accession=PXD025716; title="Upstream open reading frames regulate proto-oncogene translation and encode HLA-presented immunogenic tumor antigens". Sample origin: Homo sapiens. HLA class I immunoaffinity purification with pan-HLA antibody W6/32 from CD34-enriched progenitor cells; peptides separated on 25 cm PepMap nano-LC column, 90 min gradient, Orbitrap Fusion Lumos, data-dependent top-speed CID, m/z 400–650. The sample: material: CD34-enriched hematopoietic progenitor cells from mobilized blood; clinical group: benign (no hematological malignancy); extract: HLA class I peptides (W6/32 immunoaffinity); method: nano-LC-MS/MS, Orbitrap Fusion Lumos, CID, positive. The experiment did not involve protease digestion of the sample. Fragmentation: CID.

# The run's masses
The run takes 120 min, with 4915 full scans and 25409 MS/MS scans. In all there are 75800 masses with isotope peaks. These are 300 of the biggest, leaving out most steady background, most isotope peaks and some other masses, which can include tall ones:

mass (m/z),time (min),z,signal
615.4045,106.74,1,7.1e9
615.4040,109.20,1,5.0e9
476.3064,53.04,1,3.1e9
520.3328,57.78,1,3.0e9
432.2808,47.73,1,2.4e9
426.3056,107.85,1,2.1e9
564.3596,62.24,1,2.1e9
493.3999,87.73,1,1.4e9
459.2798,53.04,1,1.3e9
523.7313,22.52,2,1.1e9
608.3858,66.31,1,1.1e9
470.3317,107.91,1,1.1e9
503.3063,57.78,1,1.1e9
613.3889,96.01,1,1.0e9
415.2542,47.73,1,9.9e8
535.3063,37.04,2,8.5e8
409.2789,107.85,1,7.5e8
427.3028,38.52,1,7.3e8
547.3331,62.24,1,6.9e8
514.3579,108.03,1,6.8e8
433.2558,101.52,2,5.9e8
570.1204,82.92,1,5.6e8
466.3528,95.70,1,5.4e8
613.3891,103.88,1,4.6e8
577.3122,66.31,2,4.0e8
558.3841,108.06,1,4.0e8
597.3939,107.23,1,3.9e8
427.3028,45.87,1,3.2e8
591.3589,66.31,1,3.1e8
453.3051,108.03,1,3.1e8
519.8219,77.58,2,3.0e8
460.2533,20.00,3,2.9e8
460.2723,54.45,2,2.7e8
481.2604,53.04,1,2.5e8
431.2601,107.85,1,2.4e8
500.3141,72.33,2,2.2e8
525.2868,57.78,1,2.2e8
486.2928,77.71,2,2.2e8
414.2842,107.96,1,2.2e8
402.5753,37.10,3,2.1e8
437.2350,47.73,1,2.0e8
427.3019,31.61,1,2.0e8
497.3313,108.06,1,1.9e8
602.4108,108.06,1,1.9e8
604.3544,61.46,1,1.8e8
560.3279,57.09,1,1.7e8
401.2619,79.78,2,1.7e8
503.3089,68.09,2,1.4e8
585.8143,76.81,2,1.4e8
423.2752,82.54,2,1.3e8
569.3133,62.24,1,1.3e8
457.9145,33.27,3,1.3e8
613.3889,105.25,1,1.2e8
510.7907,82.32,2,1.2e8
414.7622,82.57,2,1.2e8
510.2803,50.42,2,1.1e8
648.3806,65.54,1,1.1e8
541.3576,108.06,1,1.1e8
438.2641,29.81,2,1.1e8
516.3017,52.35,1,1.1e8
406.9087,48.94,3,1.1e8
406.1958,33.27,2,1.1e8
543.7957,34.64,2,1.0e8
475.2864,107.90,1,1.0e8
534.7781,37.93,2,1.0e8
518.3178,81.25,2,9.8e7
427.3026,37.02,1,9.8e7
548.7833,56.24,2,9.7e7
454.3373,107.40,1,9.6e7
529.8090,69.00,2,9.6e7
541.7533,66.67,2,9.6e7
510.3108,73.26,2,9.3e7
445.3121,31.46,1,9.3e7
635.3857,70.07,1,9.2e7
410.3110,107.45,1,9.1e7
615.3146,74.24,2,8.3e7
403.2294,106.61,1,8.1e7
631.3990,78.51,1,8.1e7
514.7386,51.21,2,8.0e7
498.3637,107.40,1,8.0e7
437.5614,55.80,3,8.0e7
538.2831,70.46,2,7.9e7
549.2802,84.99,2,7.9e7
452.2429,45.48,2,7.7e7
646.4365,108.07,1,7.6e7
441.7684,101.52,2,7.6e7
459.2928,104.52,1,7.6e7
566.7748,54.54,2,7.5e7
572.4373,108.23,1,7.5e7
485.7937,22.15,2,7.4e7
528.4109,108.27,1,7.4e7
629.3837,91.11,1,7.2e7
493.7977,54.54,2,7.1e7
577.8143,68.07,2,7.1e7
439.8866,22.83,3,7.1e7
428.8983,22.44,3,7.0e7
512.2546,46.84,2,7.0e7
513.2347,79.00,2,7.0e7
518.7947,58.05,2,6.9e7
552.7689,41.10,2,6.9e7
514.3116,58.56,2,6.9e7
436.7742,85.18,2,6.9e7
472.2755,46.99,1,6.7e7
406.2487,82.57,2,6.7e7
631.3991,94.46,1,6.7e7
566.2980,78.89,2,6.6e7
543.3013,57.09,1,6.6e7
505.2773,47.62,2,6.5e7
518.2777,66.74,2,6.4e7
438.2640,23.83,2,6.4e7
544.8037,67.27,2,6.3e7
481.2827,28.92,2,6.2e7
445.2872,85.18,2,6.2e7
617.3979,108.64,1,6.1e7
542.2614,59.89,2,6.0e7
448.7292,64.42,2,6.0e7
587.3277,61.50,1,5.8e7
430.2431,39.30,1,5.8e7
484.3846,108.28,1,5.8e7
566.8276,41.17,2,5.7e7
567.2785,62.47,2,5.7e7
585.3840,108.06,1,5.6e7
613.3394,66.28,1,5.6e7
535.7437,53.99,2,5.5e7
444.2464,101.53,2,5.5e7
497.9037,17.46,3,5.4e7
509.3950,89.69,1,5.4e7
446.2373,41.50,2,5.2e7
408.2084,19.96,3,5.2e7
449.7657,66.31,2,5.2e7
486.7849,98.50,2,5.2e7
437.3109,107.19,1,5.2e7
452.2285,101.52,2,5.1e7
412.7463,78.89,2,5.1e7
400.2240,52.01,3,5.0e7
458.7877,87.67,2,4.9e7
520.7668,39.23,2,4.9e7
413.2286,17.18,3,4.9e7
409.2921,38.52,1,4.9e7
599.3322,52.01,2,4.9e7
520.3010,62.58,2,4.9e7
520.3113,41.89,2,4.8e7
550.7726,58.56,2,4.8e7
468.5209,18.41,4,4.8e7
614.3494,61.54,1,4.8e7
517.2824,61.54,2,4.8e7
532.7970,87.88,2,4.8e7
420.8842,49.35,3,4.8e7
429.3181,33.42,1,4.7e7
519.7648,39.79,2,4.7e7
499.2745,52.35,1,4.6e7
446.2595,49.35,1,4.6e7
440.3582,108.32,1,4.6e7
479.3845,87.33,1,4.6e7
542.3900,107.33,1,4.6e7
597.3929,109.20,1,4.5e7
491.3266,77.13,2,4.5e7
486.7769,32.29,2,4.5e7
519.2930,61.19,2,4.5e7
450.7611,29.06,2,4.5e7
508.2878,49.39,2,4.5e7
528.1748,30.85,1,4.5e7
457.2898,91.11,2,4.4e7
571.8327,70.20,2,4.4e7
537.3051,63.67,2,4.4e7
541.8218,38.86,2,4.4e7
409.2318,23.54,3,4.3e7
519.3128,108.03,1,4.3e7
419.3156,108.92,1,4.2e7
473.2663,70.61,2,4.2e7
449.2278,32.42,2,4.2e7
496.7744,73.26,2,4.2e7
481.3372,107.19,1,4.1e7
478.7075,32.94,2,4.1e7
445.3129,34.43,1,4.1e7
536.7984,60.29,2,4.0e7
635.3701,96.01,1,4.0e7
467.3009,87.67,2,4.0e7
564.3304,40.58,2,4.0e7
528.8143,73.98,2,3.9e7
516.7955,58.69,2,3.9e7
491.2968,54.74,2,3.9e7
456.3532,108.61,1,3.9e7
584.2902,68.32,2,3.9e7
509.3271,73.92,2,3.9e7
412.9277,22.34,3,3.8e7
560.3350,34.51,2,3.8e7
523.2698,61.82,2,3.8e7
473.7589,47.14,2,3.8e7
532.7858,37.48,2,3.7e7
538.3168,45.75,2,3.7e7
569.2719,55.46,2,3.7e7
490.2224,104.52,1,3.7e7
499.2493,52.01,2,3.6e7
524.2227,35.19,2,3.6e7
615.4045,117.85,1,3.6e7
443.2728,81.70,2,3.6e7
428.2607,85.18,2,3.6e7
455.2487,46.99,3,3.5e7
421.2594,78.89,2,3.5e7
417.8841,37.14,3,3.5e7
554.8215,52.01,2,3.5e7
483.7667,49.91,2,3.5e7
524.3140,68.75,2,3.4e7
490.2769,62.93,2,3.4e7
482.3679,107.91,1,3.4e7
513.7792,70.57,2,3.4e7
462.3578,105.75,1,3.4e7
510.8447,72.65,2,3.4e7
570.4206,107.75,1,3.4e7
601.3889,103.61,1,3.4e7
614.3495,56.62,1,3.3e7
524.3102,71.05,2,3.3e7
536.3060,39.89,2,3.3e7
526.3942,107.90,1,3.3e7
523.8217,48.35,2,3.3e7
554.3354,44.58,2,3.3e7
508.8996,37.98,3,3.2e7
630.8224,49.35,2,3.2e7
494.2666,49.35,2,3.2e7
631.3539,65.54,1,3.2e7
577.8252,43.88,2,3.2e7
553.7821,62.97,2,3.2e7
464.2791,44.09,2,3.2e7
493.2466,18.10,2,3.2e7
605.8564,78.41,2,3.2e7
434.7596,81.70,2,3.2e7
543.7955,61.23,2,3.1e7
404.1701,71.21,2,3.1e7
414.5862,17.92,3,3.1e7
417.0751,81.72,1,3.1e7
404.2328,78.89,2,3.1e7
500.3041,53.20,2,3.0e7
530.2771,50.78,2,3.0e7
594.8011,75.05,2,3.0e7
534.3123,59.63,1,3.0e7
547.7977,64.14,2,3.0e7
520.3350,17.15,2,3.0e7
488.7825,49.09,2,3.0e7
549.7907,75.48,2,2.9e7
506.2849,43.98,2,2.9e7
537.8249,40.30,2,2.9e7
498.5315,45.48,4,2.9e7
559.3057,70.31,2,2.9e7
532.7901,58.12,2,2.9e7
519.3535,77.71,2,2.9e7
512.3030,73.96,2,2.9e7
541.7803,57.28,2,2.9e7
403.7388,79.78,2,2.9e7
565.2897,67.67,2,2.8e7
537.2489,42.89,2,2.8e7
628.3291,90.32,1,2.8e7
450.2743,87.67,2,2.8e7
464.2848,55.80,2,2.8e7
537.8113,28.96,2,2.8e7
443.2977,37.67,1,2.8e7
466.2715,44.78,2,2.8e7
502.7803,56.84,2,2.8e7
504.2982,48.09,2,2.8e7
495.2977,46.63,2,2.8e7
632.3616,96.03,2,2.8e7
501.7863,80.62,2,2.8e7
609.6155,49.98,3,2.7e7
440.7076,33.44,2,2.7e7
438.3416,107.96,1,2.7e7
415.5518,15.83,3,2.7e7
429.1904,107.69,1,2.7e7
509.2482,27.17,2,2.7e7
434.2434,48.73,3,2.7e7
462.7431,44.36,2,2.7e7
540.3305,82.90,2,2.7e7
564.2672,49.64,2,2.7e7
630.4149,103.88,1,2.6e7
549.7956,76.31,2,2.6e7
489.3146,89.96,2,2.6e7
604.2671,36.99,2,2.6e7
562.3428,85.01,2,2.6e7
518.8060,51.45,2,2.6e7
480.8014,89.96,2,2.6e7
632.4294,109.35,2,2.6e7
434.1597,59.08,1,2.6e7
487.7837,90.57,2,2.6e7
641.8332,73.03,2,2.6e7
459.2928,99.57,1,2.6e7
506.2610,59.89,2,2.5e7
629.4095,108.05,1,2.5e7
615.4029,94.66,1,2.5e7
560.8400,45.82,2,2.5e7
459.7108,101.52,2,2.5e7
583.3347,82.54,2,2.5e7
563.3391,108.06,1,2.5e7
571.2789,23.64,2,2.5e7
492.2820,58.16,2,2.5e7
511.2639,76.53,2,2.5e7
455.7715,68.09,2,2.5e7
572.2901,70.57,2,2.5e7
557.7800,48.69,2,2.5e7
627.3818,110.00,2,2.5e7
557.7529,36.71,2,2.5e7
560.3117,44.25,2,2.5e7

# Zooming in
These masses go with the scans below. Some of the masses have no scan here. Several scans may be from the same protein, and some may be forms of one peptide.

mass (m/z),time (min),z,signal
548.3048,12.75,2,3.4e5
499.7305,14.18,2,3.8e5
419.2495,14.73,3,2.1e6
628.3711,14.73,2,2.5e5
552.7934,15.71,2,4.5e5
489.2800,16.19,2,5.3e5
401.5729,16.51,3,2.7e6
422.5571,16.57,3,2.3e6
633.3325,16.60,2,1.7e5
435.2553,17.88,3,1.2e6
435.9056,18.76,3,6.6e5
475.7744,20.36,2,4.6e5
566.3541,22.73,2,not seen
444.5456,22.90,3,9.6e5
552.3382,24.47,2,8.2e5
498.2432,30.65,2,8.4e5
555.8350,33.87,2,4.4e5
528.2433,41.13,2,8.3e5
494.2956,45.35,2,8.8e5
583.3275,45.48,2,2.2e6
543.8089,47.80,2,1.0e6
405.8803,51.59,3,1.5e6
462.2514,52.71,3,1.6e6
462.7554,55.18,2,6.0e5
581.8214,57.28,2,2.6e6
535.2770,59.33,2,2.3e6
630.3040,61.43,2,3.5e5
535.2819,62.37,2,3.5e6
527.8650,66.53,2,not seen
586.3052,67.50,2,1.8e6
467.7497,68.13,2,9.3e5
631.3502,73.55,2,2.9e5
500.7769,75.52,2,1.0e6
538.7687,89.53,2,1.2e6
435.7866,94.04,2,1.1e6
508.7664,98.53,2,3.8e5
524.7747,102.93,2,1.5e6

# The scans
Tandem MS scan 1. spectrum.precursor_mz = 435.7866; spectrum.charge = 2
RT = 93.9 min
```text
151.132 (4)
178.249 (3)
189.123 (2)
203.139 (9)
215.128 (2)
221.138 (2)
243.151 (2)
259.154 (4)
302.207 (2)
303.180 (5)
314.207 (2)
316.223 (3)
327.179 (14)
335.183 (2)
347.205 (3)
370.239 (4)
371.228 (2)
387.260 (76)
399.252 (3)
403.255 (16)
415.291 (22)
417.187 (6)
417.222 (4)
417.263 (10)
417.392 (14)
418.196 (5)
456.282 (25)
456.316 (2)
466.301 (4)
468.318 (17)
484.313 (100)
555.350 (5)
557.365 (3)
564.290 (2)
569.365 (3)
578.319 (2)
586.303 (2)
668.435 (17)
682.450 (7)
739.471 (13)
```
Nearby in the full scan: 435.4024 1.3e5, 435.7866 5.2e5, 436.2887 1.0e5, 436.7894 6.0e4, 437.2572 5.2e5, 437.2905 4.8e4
Marked peaks:
- 203.139: y2 +AL
- 316.223: y3 +I
- 387.260: y4 +A
- 557.365: y6 +GI
- 314.207: b3 +SLI
- 371.228: b4 +G
- 484.313: b5 +I
- 555.350: b6 +A
- 668.435: b7 +I
- 739.471: b8 +A
- 466.301: b5-H2O
- 456.316: a5
Peptide candidates:
  SLIGIAIAL [very strong]
Protein: Y+L amino acid transporter 1 (SLC7A7, Q9UM01)

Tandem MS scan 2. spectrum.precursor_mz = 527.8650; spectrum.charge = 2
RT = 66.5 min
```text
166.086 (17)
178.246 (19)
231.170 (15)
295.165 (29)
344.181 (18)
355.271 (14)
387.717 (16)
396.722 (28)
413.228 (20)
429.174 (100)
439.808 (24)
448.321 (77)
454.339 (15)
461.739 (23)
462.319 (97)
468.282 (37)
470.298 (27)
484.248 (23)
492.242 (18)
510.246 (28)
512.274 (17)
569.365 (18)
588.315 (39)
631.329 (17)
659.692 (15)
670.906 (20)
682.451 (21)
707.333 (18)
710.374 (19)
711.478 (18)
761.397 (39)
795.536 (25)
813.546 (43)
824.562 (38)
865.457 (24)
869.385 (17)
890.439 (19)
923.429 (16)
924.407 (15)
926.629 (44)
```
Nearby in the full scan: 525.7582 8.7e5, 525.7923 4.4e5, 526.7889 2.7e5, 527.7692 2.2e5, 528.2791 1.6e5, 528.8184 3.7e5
Marked peaks:
- 231.170: y2 +VL
- 813.546: y7
- 926.629: y8 +L
- 355.271: b3 +KLL
- 470.298: b4 +D
- 711.478: b6 +KL
- 824.562: b7 +L
- 462.319: b8++ +V
- 682.451: y6-H2O
- 795.536: y7-H2O
- 454.339: KLLV internal
Peptide candidates:
  KLLDKLLVL [strong]
Protein: Ligand of Numb protein X 2 (LNX2, Q8N448)

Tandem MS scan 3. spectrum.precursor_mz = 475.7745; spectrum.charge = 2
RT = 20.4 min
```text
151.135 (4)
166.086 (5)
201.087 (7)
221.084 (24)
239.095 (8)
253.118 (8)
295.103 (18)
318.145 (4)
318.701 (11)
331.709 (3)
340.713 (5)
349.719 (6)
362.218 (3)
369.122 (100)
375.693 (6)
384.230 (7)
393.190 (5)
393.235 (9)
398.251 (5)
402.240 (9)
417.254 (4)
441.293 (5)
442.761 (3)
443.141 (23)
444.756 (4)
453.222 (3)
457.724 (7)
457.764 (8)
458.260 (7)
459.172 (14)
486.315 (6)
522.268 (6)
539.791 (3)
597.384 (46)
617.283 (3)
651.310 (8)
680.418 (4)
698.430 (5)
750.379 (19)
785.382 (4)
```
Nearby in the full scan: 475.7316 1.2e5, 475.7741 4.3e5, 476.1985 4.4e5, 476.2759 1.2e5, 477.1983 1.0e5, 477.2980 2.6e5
Marked peaks:
- 166.086: y1 +F
- 253.118: y2 +S
- 398.251: b4
- 597.384: b6 +AK
- 698.430: b7 +T
- 349.719: b7++
- 393.235: b8++ +S
- 680.418: b7-H2O
- 340.713: b7-H2O++
- 384.230: b8-H2O++
Peptide candidates:
  GRLAAKTSF [very strong]
Protein: RNA exonuclease 1 homolog (REXO1, Q8N1G1)

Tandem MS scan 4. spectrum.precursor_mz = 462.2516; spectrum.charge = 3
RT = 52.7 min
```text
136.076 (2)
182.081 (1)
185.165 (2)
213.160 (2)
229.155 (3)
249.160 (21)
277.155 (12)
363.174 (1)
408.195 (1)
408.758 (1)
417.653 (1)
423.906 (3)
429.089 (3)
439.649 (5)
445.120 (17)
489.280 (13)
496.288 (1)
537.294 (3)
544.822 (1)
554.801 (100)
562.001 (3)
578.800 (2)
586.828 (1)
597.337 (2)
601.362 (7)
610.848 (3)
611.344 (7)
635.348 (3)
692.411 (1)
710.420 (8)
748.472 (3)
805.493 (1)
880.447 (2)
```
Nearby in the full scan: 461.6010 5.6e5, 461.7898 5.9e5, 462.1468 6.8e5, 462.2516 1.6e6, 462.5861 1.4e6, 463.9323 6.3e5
Marked peaks:
- 229.155: y2 +PL
- 489.280: y9++
- 554.801: y10++ +M
- 611.344: y11++ +L
- 277.155: b2 +YL
- 408.195: b3 +M
- 578.800: b10++
- 249.160: a2
- 136.076: immonium Y
Peptide candidates:
  YLMGERLGVHPL [strong]
Protein: L-lactate dehydrogenase A chain (LDHA, P00338)

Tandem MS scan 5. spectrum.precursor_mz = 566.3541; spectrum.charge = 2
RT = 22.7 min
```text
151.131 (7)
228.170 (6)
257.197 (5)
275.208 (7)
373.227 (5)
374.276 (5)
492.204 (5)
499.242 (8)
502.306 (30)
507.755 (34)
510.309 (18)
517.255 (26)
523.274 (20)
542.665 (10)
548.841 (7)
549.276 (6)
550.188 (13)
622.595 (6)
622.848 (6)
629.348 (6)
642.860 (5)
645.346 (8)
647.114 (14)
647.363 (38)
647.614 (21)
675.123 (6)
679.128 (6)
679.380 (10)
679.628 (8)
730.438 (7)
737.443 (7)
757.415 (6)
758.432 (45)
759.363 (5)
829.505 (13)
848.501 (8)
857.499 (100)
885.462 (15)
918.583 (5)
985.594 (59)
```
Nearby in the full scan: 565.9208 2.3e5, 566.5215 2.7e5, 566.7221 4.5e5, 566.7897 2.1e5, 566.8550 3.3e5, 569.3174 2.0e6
Marked peaks:
- 275.208: y2 +KK
- 374.276: y3 +V
- 918.583: y8
- 645.346: b6
- 758.432: b7 +I
- 857.499: b8 +V
- 985.594: b9 +K
- 257.197: y2-H2O
- 730.438: a7
- 829.505: a8
Peptide candidates:
  GRIGNFIVKK [very strong]
Protein: Sorbitol dehydrogenase (SORD, Q00796)
Probable second peptide in the scan: KLMQQQQEV, charge 2, m/z 566.30; its peaks: b3 373.227, b5 629.348, y6 759.363, b7 885.462

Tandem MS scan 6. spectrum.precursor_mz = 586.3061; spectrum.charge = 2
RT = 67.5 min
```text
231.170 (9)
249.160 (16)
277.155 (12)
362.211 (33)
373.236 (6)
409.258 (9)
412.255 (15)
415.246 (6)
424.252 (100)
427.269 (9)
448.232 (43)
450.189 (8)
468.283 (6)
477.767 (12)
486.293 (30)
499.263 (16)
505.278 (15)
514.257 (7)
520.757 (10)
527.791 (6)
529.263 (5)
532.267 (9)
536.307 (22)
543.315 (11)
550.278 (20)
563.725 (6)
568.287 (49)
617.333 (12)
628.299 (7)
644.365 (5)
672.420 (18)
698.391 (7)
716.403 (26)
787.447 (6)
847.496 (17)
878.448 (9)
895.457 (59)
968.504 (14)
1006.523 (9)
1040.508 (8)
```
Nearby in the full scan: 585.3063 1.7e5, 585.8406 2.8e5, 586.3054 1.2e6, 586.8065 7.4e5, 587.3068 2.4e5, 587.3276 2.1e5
Marked peaks: no assignments
Peptide candidates: unassigned

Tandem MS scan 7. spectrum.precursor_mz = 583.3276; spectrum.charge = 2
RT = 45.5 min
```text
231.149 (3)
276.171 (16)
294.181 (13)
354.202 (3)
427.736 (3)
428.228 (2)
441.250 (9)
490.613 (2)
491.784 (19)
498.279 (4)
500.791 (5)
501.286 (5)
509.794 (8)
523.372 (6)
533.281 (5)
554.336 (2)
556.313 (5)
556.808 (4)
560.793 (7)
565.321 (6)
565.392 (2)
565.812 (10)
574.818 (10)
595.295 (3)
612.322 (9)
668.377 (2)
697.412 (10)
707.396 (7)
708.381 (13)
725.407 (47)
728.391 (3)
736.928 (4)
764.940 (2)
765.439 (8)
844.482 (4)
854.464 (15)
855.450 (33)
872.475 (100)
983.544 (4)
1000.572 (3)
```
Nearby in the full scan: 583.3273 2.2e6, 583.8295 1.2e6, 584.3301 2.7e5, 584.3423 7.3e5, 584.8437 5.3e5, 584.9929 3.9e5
Marked peaks:
- 294.181: y2 +KF
- 441.250: y3 +F
- 554.336: y4 +I
- 668.377: y5 +N
- 498.279: b4
- 612.322: b5 +N
- 725.407: b6 +I
- 872.475: b7 +F
- 1000.572: b8 +K
- 500.791: b8++
- 276.171: y2-H2O
- 595.295: b5-NH3
- 707.396: b6-H2O
- 708.381: b6-NH3
- 354.202: b6-H2O++
- 854.464: b7-H2O
- 855.450: b7-NH3
- 427.736: b7-H2O++
- 428.228: b7-NH3++
- 983.544: b8-NH3
- 491.784: b8-H2O++
- 697.412: a6
- 844.482: a7
- 574.818: prec-NH3++
Peptide candidates:
  QRNVNIFKF [very strong]
Protein: L-lactate dehydrogenase A chain (LDHA, P00338)

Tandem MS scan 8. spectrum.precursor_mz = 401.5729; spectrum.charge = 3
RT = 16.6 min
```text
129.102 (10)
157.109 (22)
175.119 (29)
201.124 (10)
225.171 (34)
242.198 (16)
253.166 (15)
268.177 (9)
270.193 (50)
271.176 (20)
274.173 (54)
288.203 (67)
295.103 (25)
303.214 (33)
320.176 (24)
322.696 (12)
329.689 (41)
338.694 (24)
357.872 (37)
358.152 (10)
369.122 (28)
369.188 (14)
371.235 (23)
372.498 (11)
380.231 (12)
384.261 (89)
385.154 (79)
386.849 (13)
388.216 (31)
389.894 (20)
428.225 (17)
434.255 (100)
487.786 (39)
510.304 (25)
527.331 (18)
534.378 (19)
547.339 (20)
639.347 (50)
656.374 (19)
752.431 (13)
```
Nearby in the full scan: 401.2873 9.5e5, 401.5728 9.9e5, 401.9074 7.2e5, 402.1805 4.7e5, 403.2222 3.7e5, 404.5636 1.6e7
Marked peaks:
- 175.119: y1 +R
- 303.214: y2 +K
- 434.255: y3 +M
- 547.339: y4 +I
- 274.173: y4++
- 338.694: y5++ +E
- 527.331: b4
- 656.374: b5 +E
- 157.109: y1-H2O
- 329.689: y5-H2O++
- 268.177: b2-NH3
- 510.304: b4-NH3
- 639.347: b5-NH3
- 320.176: b5-NH3++
- 752.431: b6-NH3
Peptide candidates:
  KRLEEIMKR [moderate]
  KRIEEIMKR [very weak]
Protein: MAP7 domain-containing protein 1 (MAP7D1, Q3KQU3) (or a close relative)

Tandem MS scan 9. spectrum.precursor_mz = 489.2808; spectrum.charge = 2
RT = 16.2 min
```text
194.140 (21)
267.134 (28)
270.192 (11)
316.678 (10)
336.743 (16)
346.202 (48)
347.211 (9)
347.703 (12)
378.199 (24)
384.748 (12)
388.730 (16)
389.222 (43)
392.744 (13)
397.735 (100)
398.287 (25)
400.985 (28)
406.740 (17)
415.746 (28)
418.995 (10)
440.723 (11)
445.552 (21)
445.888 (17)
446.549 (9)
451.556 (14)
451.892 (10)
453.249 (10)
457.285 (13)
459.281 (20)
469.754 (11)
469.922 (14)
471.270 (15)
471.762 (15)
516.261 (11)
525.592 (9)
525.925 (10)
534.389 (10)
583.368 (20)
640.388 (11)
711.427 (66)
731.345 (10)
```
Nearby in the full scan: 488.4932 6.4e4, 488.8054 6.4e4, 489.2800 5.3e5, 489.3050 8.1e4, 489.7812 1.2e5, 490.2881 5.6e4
Marked peaks:
- 267.134: y2 +TF
- 270.192: b2 +RL
- 398.287: b3 +K
- 583.368: b5 +GQ
- 640.388: b6 +G
- 711.427: b7 +A
- 406.740: b8++ +T
- 347.211: b7-H2O++
- 347.703: b7-NH3++
- 397.735: b8-H2O++
Peptide candidates:
  RLKGQGATF [very strong]
Protein: Zinc finger protein 407 (ZNF407, Q9C0G0)

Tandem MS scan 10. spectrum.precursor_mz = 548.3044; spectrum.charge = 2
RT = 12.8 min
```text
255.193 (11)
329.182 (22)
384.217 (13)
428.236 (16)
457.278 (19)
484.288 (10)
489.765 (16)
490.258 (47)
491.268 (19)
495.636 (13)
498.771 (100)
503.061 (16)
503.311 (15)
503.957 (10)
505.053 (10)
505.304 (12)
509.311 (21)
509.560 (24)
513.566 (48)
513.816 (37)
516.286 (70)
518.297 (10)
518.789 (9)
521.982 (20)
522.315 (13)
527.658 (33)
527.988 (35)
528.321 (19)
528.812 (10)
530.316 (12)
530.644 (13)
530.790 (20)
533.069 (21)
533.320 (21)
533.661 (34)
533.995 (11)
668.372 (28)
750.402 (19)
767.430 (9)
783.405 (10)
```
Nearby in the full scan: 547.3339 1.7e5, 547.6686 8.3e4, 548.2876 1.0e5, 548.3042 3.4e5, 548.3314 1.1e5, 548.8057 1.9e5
Marked peaks:
- 329.182: y3 +PNV
- 457.278: y4 +K
- 668.372: y6 +NP
- 783.405: y7 +D
- 428.236: b3 +RRD
- 767.430: b6 +NPK
- 384.217: b6++
- 489.765: b8++ +PN
- 750.402: b6-NH3
Peptide candidates:
  RRDNPKPNV [very strong]
Protein: Alpha-ketoglutarate dehydrogenase component 4 (KGD4, P82909)

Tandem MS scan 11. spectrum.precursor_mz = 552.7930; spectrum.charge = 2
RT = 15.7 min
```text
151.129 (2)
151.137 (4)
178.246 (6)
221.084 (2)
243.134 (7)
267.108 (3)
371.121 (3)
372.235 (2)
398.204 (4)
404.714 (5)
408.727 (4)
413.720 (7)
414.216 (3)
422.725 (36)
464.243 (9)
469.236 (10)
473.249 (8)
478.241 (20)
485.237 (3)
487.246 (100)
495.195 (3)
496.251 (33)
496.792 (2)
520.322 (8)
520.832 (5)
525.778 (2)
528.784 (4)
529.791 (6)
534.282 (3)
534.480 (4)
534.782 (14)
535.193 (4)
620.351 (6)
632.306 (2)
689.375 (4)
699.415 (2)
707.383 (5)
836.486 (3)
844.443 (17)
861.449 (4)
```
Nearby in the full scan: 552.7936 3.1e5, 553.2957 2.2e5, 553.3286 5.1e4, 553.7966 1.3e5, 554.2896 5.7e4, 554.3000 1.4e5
Marked peaks:
- 398.204: y3 +HEL
- 485.237: y4 +S
- 632.306: y5 +F
- 861.449: y7 +KT
- 372.235: b3 +SRK
- 620.351: b5 +TF
- 707.383: b6 +S
- 844.443: b7 +H
- 422.725: b7++
- 487.246: b8++ +E
- 243.134: y2-H2O
- 689.375: b6-H2O
- 413.720: b7-H2O++
- 414.216: b7-NH3++
- 478.241: b8-H2O++
- 267.108: HE internal
Peptide candidates:
  SRKTFSHEL [very strong]
Protein: Protein disulfide-isomerase A3 (PDIA3, P30101)

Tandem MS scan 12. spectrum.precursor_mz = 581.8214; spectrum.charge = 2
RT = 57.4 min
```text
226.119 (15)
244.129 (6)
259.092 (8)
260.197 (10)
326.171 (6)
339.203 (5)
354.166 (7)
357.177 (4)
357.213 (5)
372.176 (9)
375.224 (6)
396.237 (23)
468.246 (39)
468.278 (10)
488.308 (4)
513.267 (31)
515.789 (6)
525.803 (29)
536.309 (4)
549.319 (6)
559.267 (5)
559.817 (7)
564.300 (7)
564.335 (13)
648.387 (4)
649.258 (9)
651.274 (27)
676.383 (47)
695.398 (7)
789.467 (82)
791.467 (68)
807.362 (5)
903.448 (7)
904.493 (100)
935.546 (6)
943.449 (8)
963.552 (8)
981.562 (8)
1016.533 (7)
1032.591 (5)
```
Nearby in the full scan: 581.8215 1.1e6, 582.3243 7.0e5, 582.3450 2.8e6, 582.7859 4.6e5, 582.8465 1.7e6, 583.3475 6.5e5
Marked peaks:
- 468.246: y4
- 791.467: y7 +PLI
- 396.237: y7++
- 259.092: b2 +EE
- 372.176: b3 +I
- 695.398: b6 +PLI
- 981.562: b9 +KSA
- 354.166: b3-H2O
- 564.300: b5-H2O
- 963.552: b9-H2O
Peptide candidates:
  EEIPLIKSAY [strong]
Protein: Eukaryotic translation initiation factor 3 subunit A (EIF3A, Q14152)

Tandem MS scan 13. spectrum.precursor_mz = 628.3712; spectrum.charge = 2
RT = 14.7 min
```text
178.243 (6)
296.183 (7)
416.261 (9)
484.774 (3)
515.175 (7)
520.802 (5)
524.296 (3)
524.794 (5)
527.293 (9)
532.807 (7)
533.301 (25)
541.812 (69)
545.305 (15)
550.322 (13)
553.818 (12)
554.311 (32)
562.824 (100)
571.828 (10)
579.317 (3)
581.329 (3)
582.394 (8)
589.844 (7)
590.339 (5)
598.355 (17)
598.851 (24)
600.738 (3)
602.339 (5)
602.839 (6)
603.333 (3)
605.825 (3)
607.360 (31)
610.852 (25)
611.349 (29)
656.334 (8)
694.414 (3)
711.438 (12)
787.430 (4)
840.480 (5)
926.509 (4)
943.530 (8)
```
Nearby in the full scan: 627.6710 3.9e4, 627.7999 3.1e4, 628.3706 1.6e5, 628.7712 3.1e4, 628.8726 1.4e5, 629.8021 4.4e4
Marked peaks:
- 416.261: y3 +QRL
- 545.305: y4 +E
- 787.430: y6 +LE
- 943.530: y7 +R
- 550.322: y8++ +R
- 582.394: b4
- 711.438: b5 +E
- 840.480: b6 +E
- 484.774: b7++ +Q
- 562.824: b8++ +R
- 527.293: y4-H2O
- 656.334: y5-H2O
- 926.509: y7-NH3
- 541.812: y8-NH3++
- 296.183: b2-NH3
- 694.414: b5-NH3
- 553.818: b8-H2O++
- 554.311: b8-NH3++
Peptide candidates:
  RRRLEEQRL [very strong]
Protein: MAP7 domain-containing protein 1 (MAP7D1, Q3KQU3)

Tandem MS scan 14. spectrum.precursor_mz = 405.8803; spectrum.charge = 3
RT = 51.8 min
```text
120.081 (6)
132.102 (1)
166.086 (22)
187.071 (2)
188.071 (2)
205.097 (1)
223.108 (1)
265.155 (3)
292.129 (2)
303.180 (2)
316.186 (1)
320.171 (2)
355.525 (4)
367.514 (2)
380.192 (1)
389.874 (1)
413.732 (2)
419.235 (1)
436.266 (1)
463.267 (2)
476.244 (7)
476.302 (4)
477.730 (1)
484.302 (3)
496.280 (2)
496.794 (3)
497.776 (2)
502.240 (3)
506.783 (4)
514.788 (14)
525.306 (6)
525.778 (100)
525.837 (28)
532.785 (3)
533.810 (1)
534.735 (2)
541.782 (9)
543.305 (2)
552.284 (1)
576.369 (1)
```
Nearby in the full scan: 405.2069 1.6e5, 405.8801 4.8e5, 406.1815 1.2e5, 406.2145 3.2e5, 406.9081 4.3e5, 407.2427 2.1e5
Marked peaks: no assignments
Peptide candidates: unidentified

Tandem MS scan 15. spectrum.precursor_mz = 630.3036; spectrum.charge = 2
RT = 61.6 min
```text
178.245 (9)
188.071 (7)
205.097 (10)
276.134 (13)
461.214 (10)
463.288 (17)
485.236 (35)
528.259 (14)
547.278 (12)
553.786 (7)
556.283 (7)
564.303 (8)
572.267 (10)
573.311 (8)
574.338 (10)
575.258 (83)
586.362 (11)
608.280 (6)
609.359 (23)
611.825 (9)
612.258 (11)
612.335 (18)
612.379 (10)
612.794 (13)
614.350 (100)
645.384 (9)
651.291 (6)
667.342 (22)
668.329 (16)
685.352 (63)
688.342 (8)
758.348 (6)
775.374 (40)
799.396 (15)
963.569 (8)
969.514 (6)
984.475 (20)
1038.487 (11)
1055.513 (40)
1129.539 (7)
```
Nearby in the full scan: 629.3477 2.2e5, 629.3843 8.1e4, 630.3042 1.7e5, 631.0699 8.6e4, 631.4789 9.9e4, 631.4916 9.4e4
Marked peaks:
- 205.097: y1 +W
- 276.134: y2 +A
- 461.214: y4 +GQ
- 575.258: y5 +N
- 688.342: y6 +I
- 775.374: y7 +S
- 485.236: b4
- 572.267: b5 +S
- 685.352: b6 +I
- 799.396: b7 +N
- 984.475: b9 +GQ
- 1055.513: b10 +A
- 758.348: y7-NH3
- 667.342: b6-H2O
- 668.329: b6-NH3
- 1038.487: b10-NH3
Peptide candidates:
  QENISINGQAW [very strong]
Protein: Kinetochore-associated protein NSL1 homolog (NSL1, Q96IY1)

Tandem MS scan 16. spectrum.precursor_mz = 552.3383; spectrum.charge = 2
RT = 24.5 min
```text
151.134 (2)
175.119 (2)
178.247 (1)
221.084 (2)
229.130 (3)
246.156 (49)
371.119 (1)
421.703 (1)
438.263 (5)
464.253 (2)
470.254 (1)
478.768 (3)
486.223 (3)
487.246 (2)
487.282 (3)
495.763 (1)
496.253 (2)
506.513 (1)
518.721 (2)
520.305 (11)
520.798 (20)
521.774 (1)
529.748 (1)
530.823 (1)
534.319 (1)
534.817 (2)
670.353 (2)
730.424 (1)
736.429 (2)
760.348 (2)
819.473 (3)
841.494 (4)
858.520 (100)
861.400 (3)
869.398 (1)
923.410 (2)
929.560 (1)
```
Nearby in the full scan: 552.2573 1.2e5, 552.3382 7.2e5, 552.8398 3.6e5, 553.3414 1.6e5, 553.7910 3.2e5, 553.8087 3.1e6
Marked peaks:
- 175.119: y1 +R
- 246.156: y2 +A
- 819.473: y7
- 858.520: b7
- 929.560: b8 +A
- 229.130: y2-NH3
- 841.494: b7-NH3
Peptide candidates:
  KRLVVFDAR [strong]
Protein: DNA-directed RNA polymerases I, II, and III subunit RPABC4 (POLR2K, P53803)

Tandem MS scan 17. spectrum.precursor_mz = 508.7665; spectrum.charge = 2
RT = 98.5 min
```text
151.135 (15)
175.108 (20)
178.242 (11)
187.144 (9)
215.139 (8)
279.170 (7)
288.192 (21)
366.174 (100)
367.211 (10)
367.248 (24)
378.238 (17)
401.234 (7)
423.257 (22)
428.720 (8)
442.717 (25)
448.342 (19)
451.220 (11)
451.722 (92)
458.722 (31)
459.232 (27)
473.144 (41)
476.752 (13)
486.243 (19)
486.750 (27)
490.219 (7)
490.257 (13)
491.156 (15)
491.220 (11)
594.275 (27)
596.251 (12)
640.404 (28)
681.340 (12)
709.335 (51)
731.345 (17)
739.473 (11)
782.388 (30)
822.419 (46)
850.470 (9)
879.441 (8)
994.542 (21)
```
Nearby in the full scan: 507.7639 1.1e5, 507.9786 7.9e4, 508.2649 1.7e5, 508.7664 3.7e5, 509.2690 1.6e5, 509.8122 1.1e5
Marked peaks:
- 490.257: y5
- 215.139: b2 +TL
- 187.144: a2
Peptide candidates:
  TLPQSSSTPV [weak]
Protein: Protein HEG homolog 1 (HEG1, Q9ULI3), if the peptide is right

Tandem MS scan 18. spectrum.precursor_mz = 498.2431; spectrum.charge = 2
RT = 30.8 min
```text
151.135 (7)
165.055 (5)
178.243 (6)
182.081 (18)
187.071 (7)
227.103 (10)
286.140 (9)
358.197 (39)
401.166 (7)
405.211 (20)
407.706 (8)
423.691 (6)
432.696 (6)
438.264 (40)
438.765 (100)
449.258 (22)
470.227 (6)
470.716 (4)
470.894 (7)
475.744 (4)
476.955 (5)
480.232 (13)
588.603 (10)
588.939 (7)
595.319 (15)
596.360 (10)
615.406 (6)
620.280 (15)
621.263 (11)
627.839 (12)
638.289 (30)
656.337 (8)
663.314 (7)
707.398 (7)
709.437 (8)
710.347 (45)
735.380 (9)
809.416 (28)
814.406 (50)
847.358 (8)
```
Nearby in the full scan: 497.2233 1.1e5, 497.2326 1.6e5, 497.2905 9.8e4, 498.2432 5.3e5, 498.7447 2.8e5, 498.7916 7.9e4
Marked peaks:
- 182.081: y1 +Y
- 595.319: y5
- 710.347: y6 +D
- 809.416: y7 +V
- 405.211: y7++
- 187.071: b2 +GE
- 286.140: b3 +V
- 401.166: b4 +D
- 656.337: b6 +VR
- 814.406: b8 +SA
- 407.706: b8++
Peptide candidates:
  GEVDVRSAY [very strong]
Protein: Protein farnesyltransferase subunit beta (FNTB, P49356)

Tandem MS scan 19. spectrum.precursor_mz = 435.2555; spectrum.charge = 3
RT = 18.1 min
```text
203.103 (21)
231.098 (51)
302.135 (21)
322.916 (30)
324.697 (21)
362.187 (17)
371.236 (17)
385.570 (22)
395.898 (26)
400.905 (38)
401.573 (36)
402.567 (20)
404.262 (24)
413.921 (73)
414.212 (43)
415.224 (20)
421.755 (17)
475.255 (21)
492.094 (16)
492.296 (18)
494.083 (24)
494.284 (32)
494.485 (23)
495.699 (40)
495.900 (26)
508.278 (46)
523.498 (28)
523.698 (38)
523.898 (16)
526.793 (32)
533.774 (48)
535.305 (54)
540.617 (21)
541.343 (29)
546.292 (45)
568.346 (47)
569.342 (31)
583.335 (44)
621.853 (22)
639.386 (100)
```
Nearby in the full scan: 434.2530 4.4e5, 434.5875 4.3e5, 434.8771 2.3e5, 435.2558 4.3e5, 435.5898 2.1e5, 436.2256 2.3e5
Marked peaks:
- 404.262: y3 +KRT
- 535.305: y4 +M
- 324.697: y5++ +I
Peptide candidates:
  KRLEEIMKRT [weak]
  KRIEEIMKRT [very weak]
Protein: MAP7 domain-containing protein 1 (MAP7D1, Q3KQU3) (or a close relative)

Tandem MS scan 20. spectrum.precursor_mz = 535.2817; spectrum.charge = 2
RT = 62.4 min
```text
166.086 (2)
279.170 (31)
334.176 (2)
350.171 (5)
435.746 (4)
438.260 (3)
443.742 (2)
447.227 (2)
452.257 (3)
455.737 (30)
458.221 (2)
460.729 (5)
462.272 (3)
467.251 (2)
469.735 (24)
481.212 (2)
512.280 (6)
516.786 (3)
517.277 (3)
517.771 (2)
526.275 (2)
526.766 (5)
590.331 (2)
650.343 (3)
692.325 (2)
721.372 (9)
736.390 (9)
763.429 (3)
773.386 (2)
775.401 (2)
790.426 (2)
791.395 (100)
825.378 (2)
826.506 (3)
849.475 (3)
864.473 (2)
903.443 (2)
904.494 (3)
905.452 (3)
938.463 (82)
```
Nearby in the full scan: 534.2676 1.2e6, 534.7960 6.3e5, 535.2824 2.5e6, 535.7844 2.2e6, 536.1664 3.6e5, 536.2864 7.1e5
Marked peaks:
- 279.170: y2 +FL
- 736.390: y6
- 849.475: y7 +I
- 334.176: b3 +YGI
- 462.272: b4 +K
- 692.325: b6 +DD
- 791.395: b7 +V
- 938.463: b8 +F
- 469.735: b8++
- 773.386: b7-H2O
- 460.729: b8-H2O++
- 526.275: prec-H2O++
- 526.766: prec-NH3++
Peptide candidates:
  YGIKDDVFL [very strong]
Protein: L-lactate dehydrogenase A chain (LDHA, P00338)
Probable second peptide in the scan: KYGIQMPSF, charge 2, m/z 535.77; its peaks: y1 166.086, y3 350.171, y4 481.212, b5 590.331, b6 721.372, b8 905.452

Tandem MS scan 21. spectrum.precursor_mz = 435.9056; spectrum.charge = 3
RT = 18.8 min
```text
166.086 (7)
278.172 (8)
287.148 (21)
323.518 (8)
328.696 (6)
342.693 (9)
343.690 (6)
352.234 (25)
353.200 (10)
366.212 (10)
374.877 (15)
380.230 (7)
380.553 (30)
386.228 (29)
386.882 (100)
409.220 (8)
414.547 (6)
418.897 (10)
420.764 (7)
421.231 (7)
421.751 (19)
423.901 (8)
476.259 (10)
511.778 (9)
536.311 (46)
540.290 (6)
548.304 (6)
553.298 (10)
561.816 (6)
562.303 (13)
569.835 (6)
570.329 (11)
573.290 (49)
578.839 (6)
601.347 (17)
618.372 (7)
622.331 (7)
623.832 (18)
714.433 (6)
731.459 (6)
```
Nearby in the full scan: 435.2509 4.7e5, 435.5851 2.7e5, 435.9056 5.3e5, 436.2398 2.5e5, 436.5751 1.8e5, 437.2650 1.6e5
Marked peaks:
- 166.086: y1 +F
- 622.331: y5
- 278.172: b4++
- 342.693: b5++ +E
- 476.259: y4-H2O
- 511.778: b8-NH3++
- 561.816: b9-H2O++
- 562.303: b9-NH3++
Peptide candidates:
  RRLEEQRATF [strong]
Protein: G-protein-signaling modulator 3 (GPSM3, Q9Y4H4)

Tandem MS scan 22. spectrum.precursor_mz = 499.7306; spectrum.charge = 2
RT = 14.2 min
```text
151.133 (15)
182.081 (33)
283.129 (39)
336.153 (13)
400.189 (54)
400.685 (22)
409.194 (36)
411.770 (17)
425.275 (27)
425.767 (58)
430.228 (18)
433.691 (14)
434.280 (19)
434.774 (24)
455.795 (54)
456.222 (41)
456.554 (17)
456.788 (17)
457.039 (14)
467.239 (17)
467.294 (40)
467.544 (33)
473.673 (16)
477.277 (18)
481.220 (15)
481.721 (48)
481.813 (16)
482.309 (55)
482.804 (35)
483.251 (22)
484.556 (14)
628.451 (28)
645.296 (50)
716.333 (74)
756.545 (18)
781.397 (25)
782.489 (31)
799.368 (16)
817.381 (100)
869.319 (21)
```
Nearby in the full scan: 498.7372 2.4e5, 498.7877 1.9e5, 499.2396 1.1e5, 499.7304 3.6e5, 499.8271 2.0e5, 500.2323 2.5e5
Marked peaks:
- 182.081: y1 +Y
- 283.129: y2 +T
- 645.296: b6
- 716.333: b7 +A
- 817.381: b8 +T
- 409.194: b8++
- 336.153: y3-H2O
- 799.368: b8-H2O
- 400.189: b8-H2O++
- 400.685: b8-NH3++
Peptide candidates:
  SRNEGTATY [very strong]
Protein: Junction plakoglobin (JUP, P14923)

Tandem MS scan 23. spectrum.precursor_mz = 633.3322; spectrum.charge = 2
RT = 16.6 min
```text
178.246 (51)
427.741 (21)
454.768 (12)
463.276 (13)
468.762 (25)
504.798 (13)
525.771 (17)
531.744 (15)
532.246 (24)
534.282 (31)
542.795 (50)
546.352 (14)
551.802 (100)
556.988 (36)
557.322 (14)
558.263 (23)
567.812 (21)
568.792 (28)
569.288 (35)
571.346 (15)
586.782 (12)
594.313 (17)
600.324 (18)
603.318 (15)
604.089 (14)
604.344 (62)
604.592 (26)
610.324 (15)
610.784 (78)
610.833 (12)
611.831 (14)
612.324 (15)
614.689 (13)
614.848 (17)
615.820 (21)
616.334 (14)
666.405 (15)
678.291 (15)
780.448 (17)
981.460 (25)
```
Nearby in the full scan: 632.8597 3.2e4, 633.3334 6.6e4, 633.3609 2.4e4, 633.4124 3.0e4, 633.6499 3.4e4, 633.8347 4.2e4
Marked peaks:
- 678.291: y5
- 981.460: y7 +FR
- 569.288: y8++ +R
- 427.741: b6++
- 542.795: b8++ +VM
- 571.346: b4-NH3
- 468.762: b7-NH3++
- 534.282: b8-NH3++
Peptide candidates:
  KRFRHEVMY [very strong]
Protein: Ubiquitin carboxyl-terminal hydrolase 20 (USP20, Q9Y2K6)

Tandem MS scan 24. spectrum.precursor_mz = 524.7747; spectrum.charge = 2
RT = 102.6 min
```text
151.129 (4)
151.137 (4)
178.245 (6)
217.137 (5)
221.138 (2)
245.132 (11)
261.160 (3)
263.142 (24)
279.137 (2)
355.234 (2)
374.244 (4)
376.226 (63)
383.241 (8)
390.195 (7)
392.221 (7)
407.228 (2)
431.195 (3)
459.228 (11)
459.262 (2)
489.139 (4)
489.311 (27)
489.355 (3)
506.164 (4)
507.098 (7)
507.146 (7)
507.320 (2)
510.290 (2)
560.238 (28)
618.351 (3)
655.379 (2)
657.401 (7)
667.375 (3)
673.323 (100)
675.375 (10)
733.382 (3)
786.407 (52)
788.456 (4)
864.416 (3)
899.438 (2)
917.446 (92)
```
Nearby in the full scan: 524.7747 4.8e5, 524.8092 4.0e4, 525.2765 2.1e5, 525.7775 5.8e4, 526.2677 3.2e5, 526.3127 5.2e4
Marked peaks:
- 263.142: y2 +ML
- 376.226: y3 +L
- 489.311: y4 +I
- 618.351: y5 +E
- 733.382: y6 +D
- 864.416: y7 +M
- 431.195: b4
- 560.238: b5 +E
- 673.323: b6 +I
- 786.407: b7 +L
- 917.446: b8 +M
- 245.132: y2-H2O
- 899.438: b8-H2O
Peptide candidates:
  ALMDEILML [very strong]
Protein: Nesprin-1 (SYNE1, Q8NF91)

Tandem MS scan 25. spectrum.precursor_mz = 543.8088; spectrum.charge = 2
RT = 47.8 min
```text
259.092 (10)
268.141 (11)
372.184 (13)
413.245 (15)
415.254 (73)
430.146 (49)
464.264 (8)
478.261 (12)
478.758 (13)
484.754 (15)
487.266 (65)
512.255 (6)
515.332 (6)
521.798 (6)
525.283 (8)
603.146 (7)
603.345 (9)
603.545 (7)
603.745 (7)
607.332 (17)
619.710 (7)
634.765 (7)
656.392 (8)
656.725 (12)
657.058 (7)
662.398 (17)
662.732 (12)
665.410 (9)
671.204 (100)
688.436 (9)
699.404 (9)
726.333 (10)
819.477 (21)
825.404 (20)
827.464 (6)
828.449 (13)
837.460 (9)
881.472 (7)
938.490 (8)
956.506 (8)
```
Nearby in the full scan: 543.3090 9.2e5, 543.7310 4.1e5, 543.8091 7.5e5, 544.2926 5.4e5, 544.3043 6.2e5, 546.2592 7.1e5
Marked peaks:
- 688.436: y6
- 819.477: y7 +M
- 268.141: b2 +(pyro)-QR
- 372.184: b6++
- 478.261: b8++ +VL
- 726.333: b6-NH3
- 825.404: b7-NH3
- 938.490: b8-NH3
Peptide candidates:
  (pyro)-QRMSTRVLL [very strong]
Protein: Eukaryotic translation initiation factor 3 subunit A (EIF3A, Q14152)

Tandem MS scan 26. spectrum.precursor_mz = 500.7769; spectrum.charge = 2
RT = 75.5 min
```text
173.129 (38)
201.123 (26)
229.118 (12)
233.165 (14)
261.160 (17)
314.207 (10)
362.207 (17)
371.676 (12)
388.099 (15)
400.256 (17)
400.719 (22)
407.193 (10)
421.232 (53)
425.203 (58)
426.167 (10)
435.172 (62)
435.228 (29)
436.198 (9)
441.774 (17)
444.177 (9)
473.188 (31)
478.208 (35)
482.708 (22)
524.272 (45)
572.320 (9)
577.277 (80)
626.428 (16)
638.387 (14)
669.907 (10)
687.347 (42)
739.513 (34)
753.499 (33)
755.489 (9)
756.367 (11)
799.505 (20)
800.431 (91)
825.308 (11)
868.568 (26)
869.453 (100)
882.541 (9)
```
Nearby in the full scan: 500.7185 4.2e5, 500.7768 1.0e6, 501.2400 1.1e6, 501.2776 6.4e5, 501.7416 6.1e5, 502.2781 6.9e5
Marked peaks:
- 572.320: y5
- 687.347: y6 +D
- 800.431: y7 +L
- 400.719: y7++
- 201.123: b2 +SL
- 314.207: b3 +L
- 869.453: b8
- 435.228: b8++
- 173.129: a2
Peptide candidates:
  SLLDGHFVL [very strong]
Protein: Cell cycle checkpoint control protein RAD9A (RAD9A, Q99638)
Probable second peptide in the scan: AYGWVSATF, charge 2, m/z 501.24; its peaks: y4 425.203, b4 478.208, y5 524.272, b5 577.277

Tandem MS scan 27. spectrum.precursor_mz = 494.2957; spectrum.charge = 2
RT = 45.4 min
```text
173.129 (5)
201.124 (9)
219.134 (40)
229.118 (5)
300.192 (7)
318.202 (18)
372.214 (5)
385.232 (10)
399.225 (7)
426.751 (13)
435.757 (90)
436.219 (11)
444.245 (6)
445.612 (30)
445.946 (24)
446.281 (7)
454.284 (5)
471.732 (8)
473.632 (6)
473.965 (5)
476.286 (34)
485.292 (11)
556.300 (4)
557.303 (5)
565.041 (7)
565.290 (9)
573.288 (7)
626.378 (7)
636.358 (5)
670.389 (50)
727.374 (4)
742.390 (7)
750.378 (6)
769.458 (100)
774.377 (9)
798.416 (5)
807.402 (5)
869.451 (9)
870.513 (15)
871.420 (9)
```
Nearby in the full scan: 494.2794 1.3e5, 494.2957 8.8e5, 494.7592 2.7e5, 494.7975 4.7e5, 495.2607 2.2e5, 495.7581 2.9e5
Marked peaks:
- 219.134: y2 +TV
- 318.202: y3 +V
- 670.389: b6
- 769.458: b7 +V
- 385.232: b7++
- 870.513: b8 +T
- 435.757: b8++
- 201.124: y2-H2O
- 300.192: y3-H2O
- 426.751: b8-H2O++
- 485.292: prec-H2O++
Peptide candidates:
  GLELTRVTV [weak]
  ITWVGIVIS [very weak]
Protein: RNA exonuclease 1 homolog (REXO1, Q8N1G1) (or a close relative), if the peptide is right

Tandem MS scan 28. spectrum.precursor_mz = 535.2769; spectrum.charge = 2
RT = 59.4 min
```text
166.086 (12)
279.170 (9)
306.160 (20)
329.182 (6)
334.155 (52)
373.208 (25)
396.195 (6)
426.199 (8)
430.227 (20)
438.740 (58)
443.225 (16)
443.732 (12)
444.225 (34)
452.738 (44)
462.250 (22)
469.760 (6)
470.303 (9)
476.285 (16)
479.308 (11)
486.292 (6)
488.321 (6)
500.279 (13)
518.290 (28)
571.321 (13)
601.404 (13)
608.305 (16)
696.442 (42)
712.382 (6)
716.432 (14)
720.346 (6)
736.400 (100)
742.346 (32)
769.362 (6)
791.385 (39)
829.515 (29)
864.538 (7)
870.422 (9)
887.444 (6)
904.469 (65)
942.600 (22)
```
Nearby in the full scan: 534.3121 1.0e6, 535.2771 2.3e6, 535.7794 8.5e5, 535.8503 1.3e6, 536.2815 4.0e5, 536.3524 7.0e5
Marked peaks:
- 166.086: y1 +F
- 279.170: y2 +L
- 608.305: y6
- 736.400: y7 +K
- 334.155: b2 +FW
- 462.250: b3 +K
- 720.346: b6 +SGN
- 791.385: b7 +A
- 396.195: b7++
- 904.469: b8 +L
- 452.738: b8++
- 887.444: b8-NH3
- 443.732: b8-H2O++
- 444.225: b8-NH3++
- 306.160: a2
Peptide candidates:
  FWKSGNALF [very strong]
Protein: Eukaryotic translation initiation factor 3 subunit A (EIF3A, Q14152)

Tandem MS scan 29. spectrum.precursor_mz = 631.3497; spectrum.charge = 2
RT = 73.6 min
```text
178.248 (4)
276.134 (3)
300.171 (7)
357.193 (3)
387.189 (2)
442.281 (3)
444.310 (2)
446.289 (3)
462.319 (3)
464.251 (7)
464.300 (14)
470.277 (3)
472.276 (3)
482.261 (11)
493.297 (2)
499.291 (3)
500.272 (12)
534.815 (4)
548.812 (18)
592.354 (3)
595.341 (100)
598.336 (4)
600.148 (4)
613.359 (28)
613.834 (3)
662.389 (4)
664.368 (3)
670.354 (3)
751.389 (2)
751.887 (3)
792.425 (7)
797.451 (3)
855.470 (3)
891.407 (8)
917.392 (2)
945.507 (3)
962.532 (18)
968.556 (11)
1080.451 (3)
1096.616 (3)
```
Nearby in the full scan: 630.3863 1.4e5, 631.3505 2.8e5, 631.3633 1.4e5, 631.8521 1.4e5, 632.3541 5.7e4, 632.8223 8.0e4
Marked peaks:
- 664.368: y5
- 792.425: y6 +Q
- 962.532: y8 +GI
- 300.171: b2 +LW
- 357.193: b3 +G
- 470.277: b4 +I
- 598.336: b5 +Q
- 855.470: b7 +KE
- 968.556: b8 +L
- 1096.616: b9 +Q
- 548.812: b9++
- 276.134: y2-H2O
- 945.507: y8-NH3
- 442.281: a4
- 499.291: IQKE internal
Peptide candidates:
  LWGIQKELQF [very strong]
Protein: L-lactate dehydrogenase A chain (LDHA, P00338)

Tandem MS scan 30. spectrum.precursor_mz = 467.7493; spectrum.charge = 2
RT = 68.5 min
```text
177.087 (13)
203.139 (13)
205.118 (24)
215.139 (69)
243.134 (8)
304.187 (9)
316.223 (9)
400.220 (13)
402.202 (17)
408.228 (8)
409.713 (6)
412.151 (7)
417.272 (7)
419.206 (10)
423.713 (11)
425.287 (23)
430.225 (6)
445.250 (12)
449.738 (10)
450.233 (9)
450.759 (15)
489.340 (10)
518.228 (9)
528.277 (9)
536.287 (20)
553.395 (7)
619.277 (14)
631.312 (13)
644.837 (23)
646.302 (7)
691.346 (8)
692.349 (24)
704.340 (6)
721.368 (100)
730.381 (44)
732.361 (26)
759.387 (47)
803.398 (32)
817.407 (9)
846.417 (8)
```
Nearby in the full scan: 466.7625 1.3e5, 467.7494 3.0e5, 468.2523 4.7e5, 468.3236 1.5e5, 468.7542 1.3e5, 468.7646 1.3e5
Marked peaks:
- 205.118: y2 +SV
- 304.187: y3 +V
- 417.272: y4 +L
- 518.228: b5
- 631.312: b6 +L
- 730.381: b7 +V
- 817.407: b8 +S
Peptide candidates:
  AVMDTLVSV [weak]
  DLMSALVSV [very weak]
  LEQM(ox)LTAL [very weak]
Protein: Zinc finger ZZ-type and EF-hand domain-containing protein 1 (ZZEF1, O43149), if the peptide is right

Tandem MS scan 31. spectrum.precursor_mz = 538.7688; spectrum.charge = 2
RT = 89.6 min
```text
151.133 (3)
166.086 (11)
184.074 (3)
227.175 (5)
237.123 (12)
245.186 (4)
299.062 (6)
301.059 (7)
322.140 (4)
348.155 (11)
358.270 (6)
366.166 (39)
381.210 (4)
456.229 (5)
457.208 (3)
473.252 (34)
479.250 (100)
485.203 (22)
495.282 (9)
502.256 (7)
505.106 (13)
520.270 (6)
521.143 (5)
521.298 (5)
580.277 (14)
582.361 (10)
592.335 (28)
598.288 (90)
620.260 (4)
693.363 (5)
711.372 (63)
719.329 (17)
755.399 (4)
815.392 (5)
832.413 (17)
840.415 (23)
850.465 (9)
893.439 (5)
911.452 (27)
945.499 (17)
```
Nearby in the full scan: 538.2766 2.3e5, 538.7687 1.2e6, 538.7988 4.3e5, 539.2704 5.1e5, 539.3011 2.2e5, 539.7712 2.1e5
Marked peaks:
- 166.086: y1 +F
- 237.123: y2 +A
- 366.166: y3 +E
- 479.250: y4 +L
- 592.335: y5 +I
- 755.399: y6 +Y
- 322.140: b3 +SYA
- 485.203: b4 +Y
- 598.288: b5 +I
- 711.372: b6 +L
- 840.415: b7 +E
- 911.452: b8 +A
- 348.155: y3-H2O
- 580.277: b5-H2O
- 693.363: b6-H2O
- 893.439: b8-H2O
- 457.208: a4
- 227.175: IL internal
Peptide candidates:
  SYAYILEAF [very strong]
Protein: Y+L amino acid transporter 1 (SLC7A7, Q9UM01) (or a close relative)

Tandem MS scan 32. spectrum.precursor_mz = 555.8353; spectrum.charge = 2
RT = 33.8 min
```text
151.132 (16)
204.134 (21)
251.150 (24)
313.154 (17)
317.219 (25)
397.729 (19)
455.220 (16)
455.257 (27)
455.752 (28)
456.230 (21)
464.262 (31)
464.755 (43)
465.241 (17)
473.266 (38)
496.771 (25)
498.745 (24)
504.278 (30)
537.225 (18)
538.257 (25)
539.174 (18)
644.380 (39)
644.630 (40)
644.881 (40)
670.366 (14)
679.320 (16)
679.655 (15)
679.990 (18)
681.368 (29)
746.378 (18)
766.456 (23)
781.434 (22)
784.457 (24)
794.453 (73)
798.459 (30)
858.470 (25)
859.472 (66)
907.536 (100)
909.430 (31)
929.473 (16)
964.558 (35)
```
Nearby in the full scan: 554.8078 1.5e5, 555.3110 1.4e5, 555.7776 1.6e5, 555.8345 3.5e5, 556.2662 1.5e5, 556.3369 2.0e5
Marked peaks:
- 204.134: y2 +GK
- 317.219: y3 +L
- 784.457: y7
- 681.368: b6
- 794.453: b7 +I
- 397.729: b7++
- 907.536: b8 +L
- 964.558: b9 +G
- 766.456: a7
Peptide candidates:
  GRIPEQILGK [very strong]
Protein: Dual specificity mitogen-activated protein kinase kinase 1 (MAP2K1, Q02750)

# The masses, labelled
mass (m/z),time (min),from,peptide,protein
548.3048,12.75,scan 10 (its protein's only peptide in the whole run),RRDNPKPNV,KGD4 (rests on one peptide)
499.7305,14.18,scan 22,SRNEGTATY,JUP
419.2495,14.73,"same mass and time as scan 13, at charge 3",RRRLEEQRL,MAP7D1
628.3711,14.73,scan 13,RRRLEEQRL,MAP7D1
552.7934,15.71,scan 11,SRKTFSHEL,PDIA3
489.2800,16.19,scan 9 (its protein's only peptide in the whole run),RLKGQGATF,ZNF407 (rests on one peptide)
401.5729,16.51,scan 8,KRLEEIMKR (I or L uncertain),MAP7D1 (or a close relative)
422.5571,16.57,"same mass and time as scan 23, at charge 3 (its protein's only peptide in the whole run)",KRFRHEVMY,USP20 (rests on one peptide)
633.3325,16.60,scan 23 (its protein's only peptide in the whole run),KRFRHEVMY,USP20 (rests on one peptide)
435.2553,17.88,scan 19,KRLEEIMKRT (I or L uncertain),MAP7D1 (or a close relative)
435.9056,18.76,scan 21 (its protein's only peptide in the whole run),RRLEEQRATF,GPSM3 (rests on one peptide)
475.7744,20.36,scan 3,GRLAAKTSF,REXO1
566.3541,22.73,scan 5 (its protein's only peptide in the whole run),GRIGNFIVKK,SORD (rests on one peptide)
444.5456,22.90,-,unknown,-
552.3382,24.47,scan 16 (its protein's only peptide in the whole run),KRLVVFDAR,POLR2K (rests on one peptide)
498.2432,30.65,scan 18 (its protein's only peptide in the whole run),GEVDVRSAY,FNTB (rests on one peptide)
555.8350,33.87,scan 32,GRIPEQILGK,MAP2K1
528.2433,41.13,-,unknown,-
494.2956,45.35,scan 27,GLELTRVTV (uncertain),"REXO1 (or a close relative), if the peptide is right"
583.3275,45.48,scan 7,QRNVNIFKF,LDHA
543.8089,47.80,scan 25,(pyro)-QRMSTRVLL,EIF3A
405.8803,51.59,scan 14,unknown,-
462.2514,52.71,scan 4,YLMGERLGVHPL,LDHA
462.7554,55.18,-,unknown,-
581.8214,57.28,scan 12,EEIPLIKSAY,EIF3A
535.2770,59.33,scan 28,FWKSGNALF,EIF3A
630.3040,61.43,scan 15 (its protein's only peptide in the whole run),QENISINGQAW,NSL1 (rests on one peptide)
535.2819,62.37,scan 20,YGIKDDVFL,LDHA
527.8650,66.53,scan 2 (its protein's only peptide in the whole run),KLLDKLLVL,LNX2 (rests on one peptide)
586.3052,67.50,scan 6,unknown,-
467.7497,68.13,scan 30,AVMDTLVSV (uncertain),"ZZEF1, if the peptide is right"
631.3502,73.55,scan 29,LWGIQKELQF,LDHA
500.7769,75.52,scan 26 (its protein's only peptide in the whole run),SLLDGHFVL,RAD9A (rests on one peptide)
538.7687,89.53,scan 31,SYAYILEAF,SLC7A7 (or a close relative)
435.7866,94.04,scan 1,SLIGIAIAL,SLC7A7
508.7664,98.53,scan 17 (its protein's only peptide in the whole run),TLPQSSSTPV (only a guess),"HEG1, if the peptide is right (rests on one peptide)"
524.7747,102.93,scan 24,ALMDEILML,SYNE1

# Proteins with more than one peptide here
- Scans 1 and 31: 2 peptides of Y+L amino acid transporter 1 (SLC7A7, Q9UM01). These scans cover residues 103-111 and 443-451 of its 511 residues. 1 of the peptides could also come from a close relative.
- Scans 4, 7, 20 and 29: 4 peptides of L-lactate dehydrogenase A chain (LDHA, P00338). These scans cover residues 111-119, 172-183, 281-289 and 323-332 of its 332 residues.
- Scans 8, 13 and 19: 3 peptides of MAP7 domain-containing protein 1 (MAP7D1, Q3KQU3). These scans cover residues 179-187 and 710-719 of its 841 residues. 2 of the peptides could also come from a close relative.
- Scans 12, 25 and 28: 3 peptides of Eukaryotic translation initiation factor 3 subunit A (EIF3A, Q14152). These scans cover residues 283-291, 316-324 and 705-714 of its 1382 residues.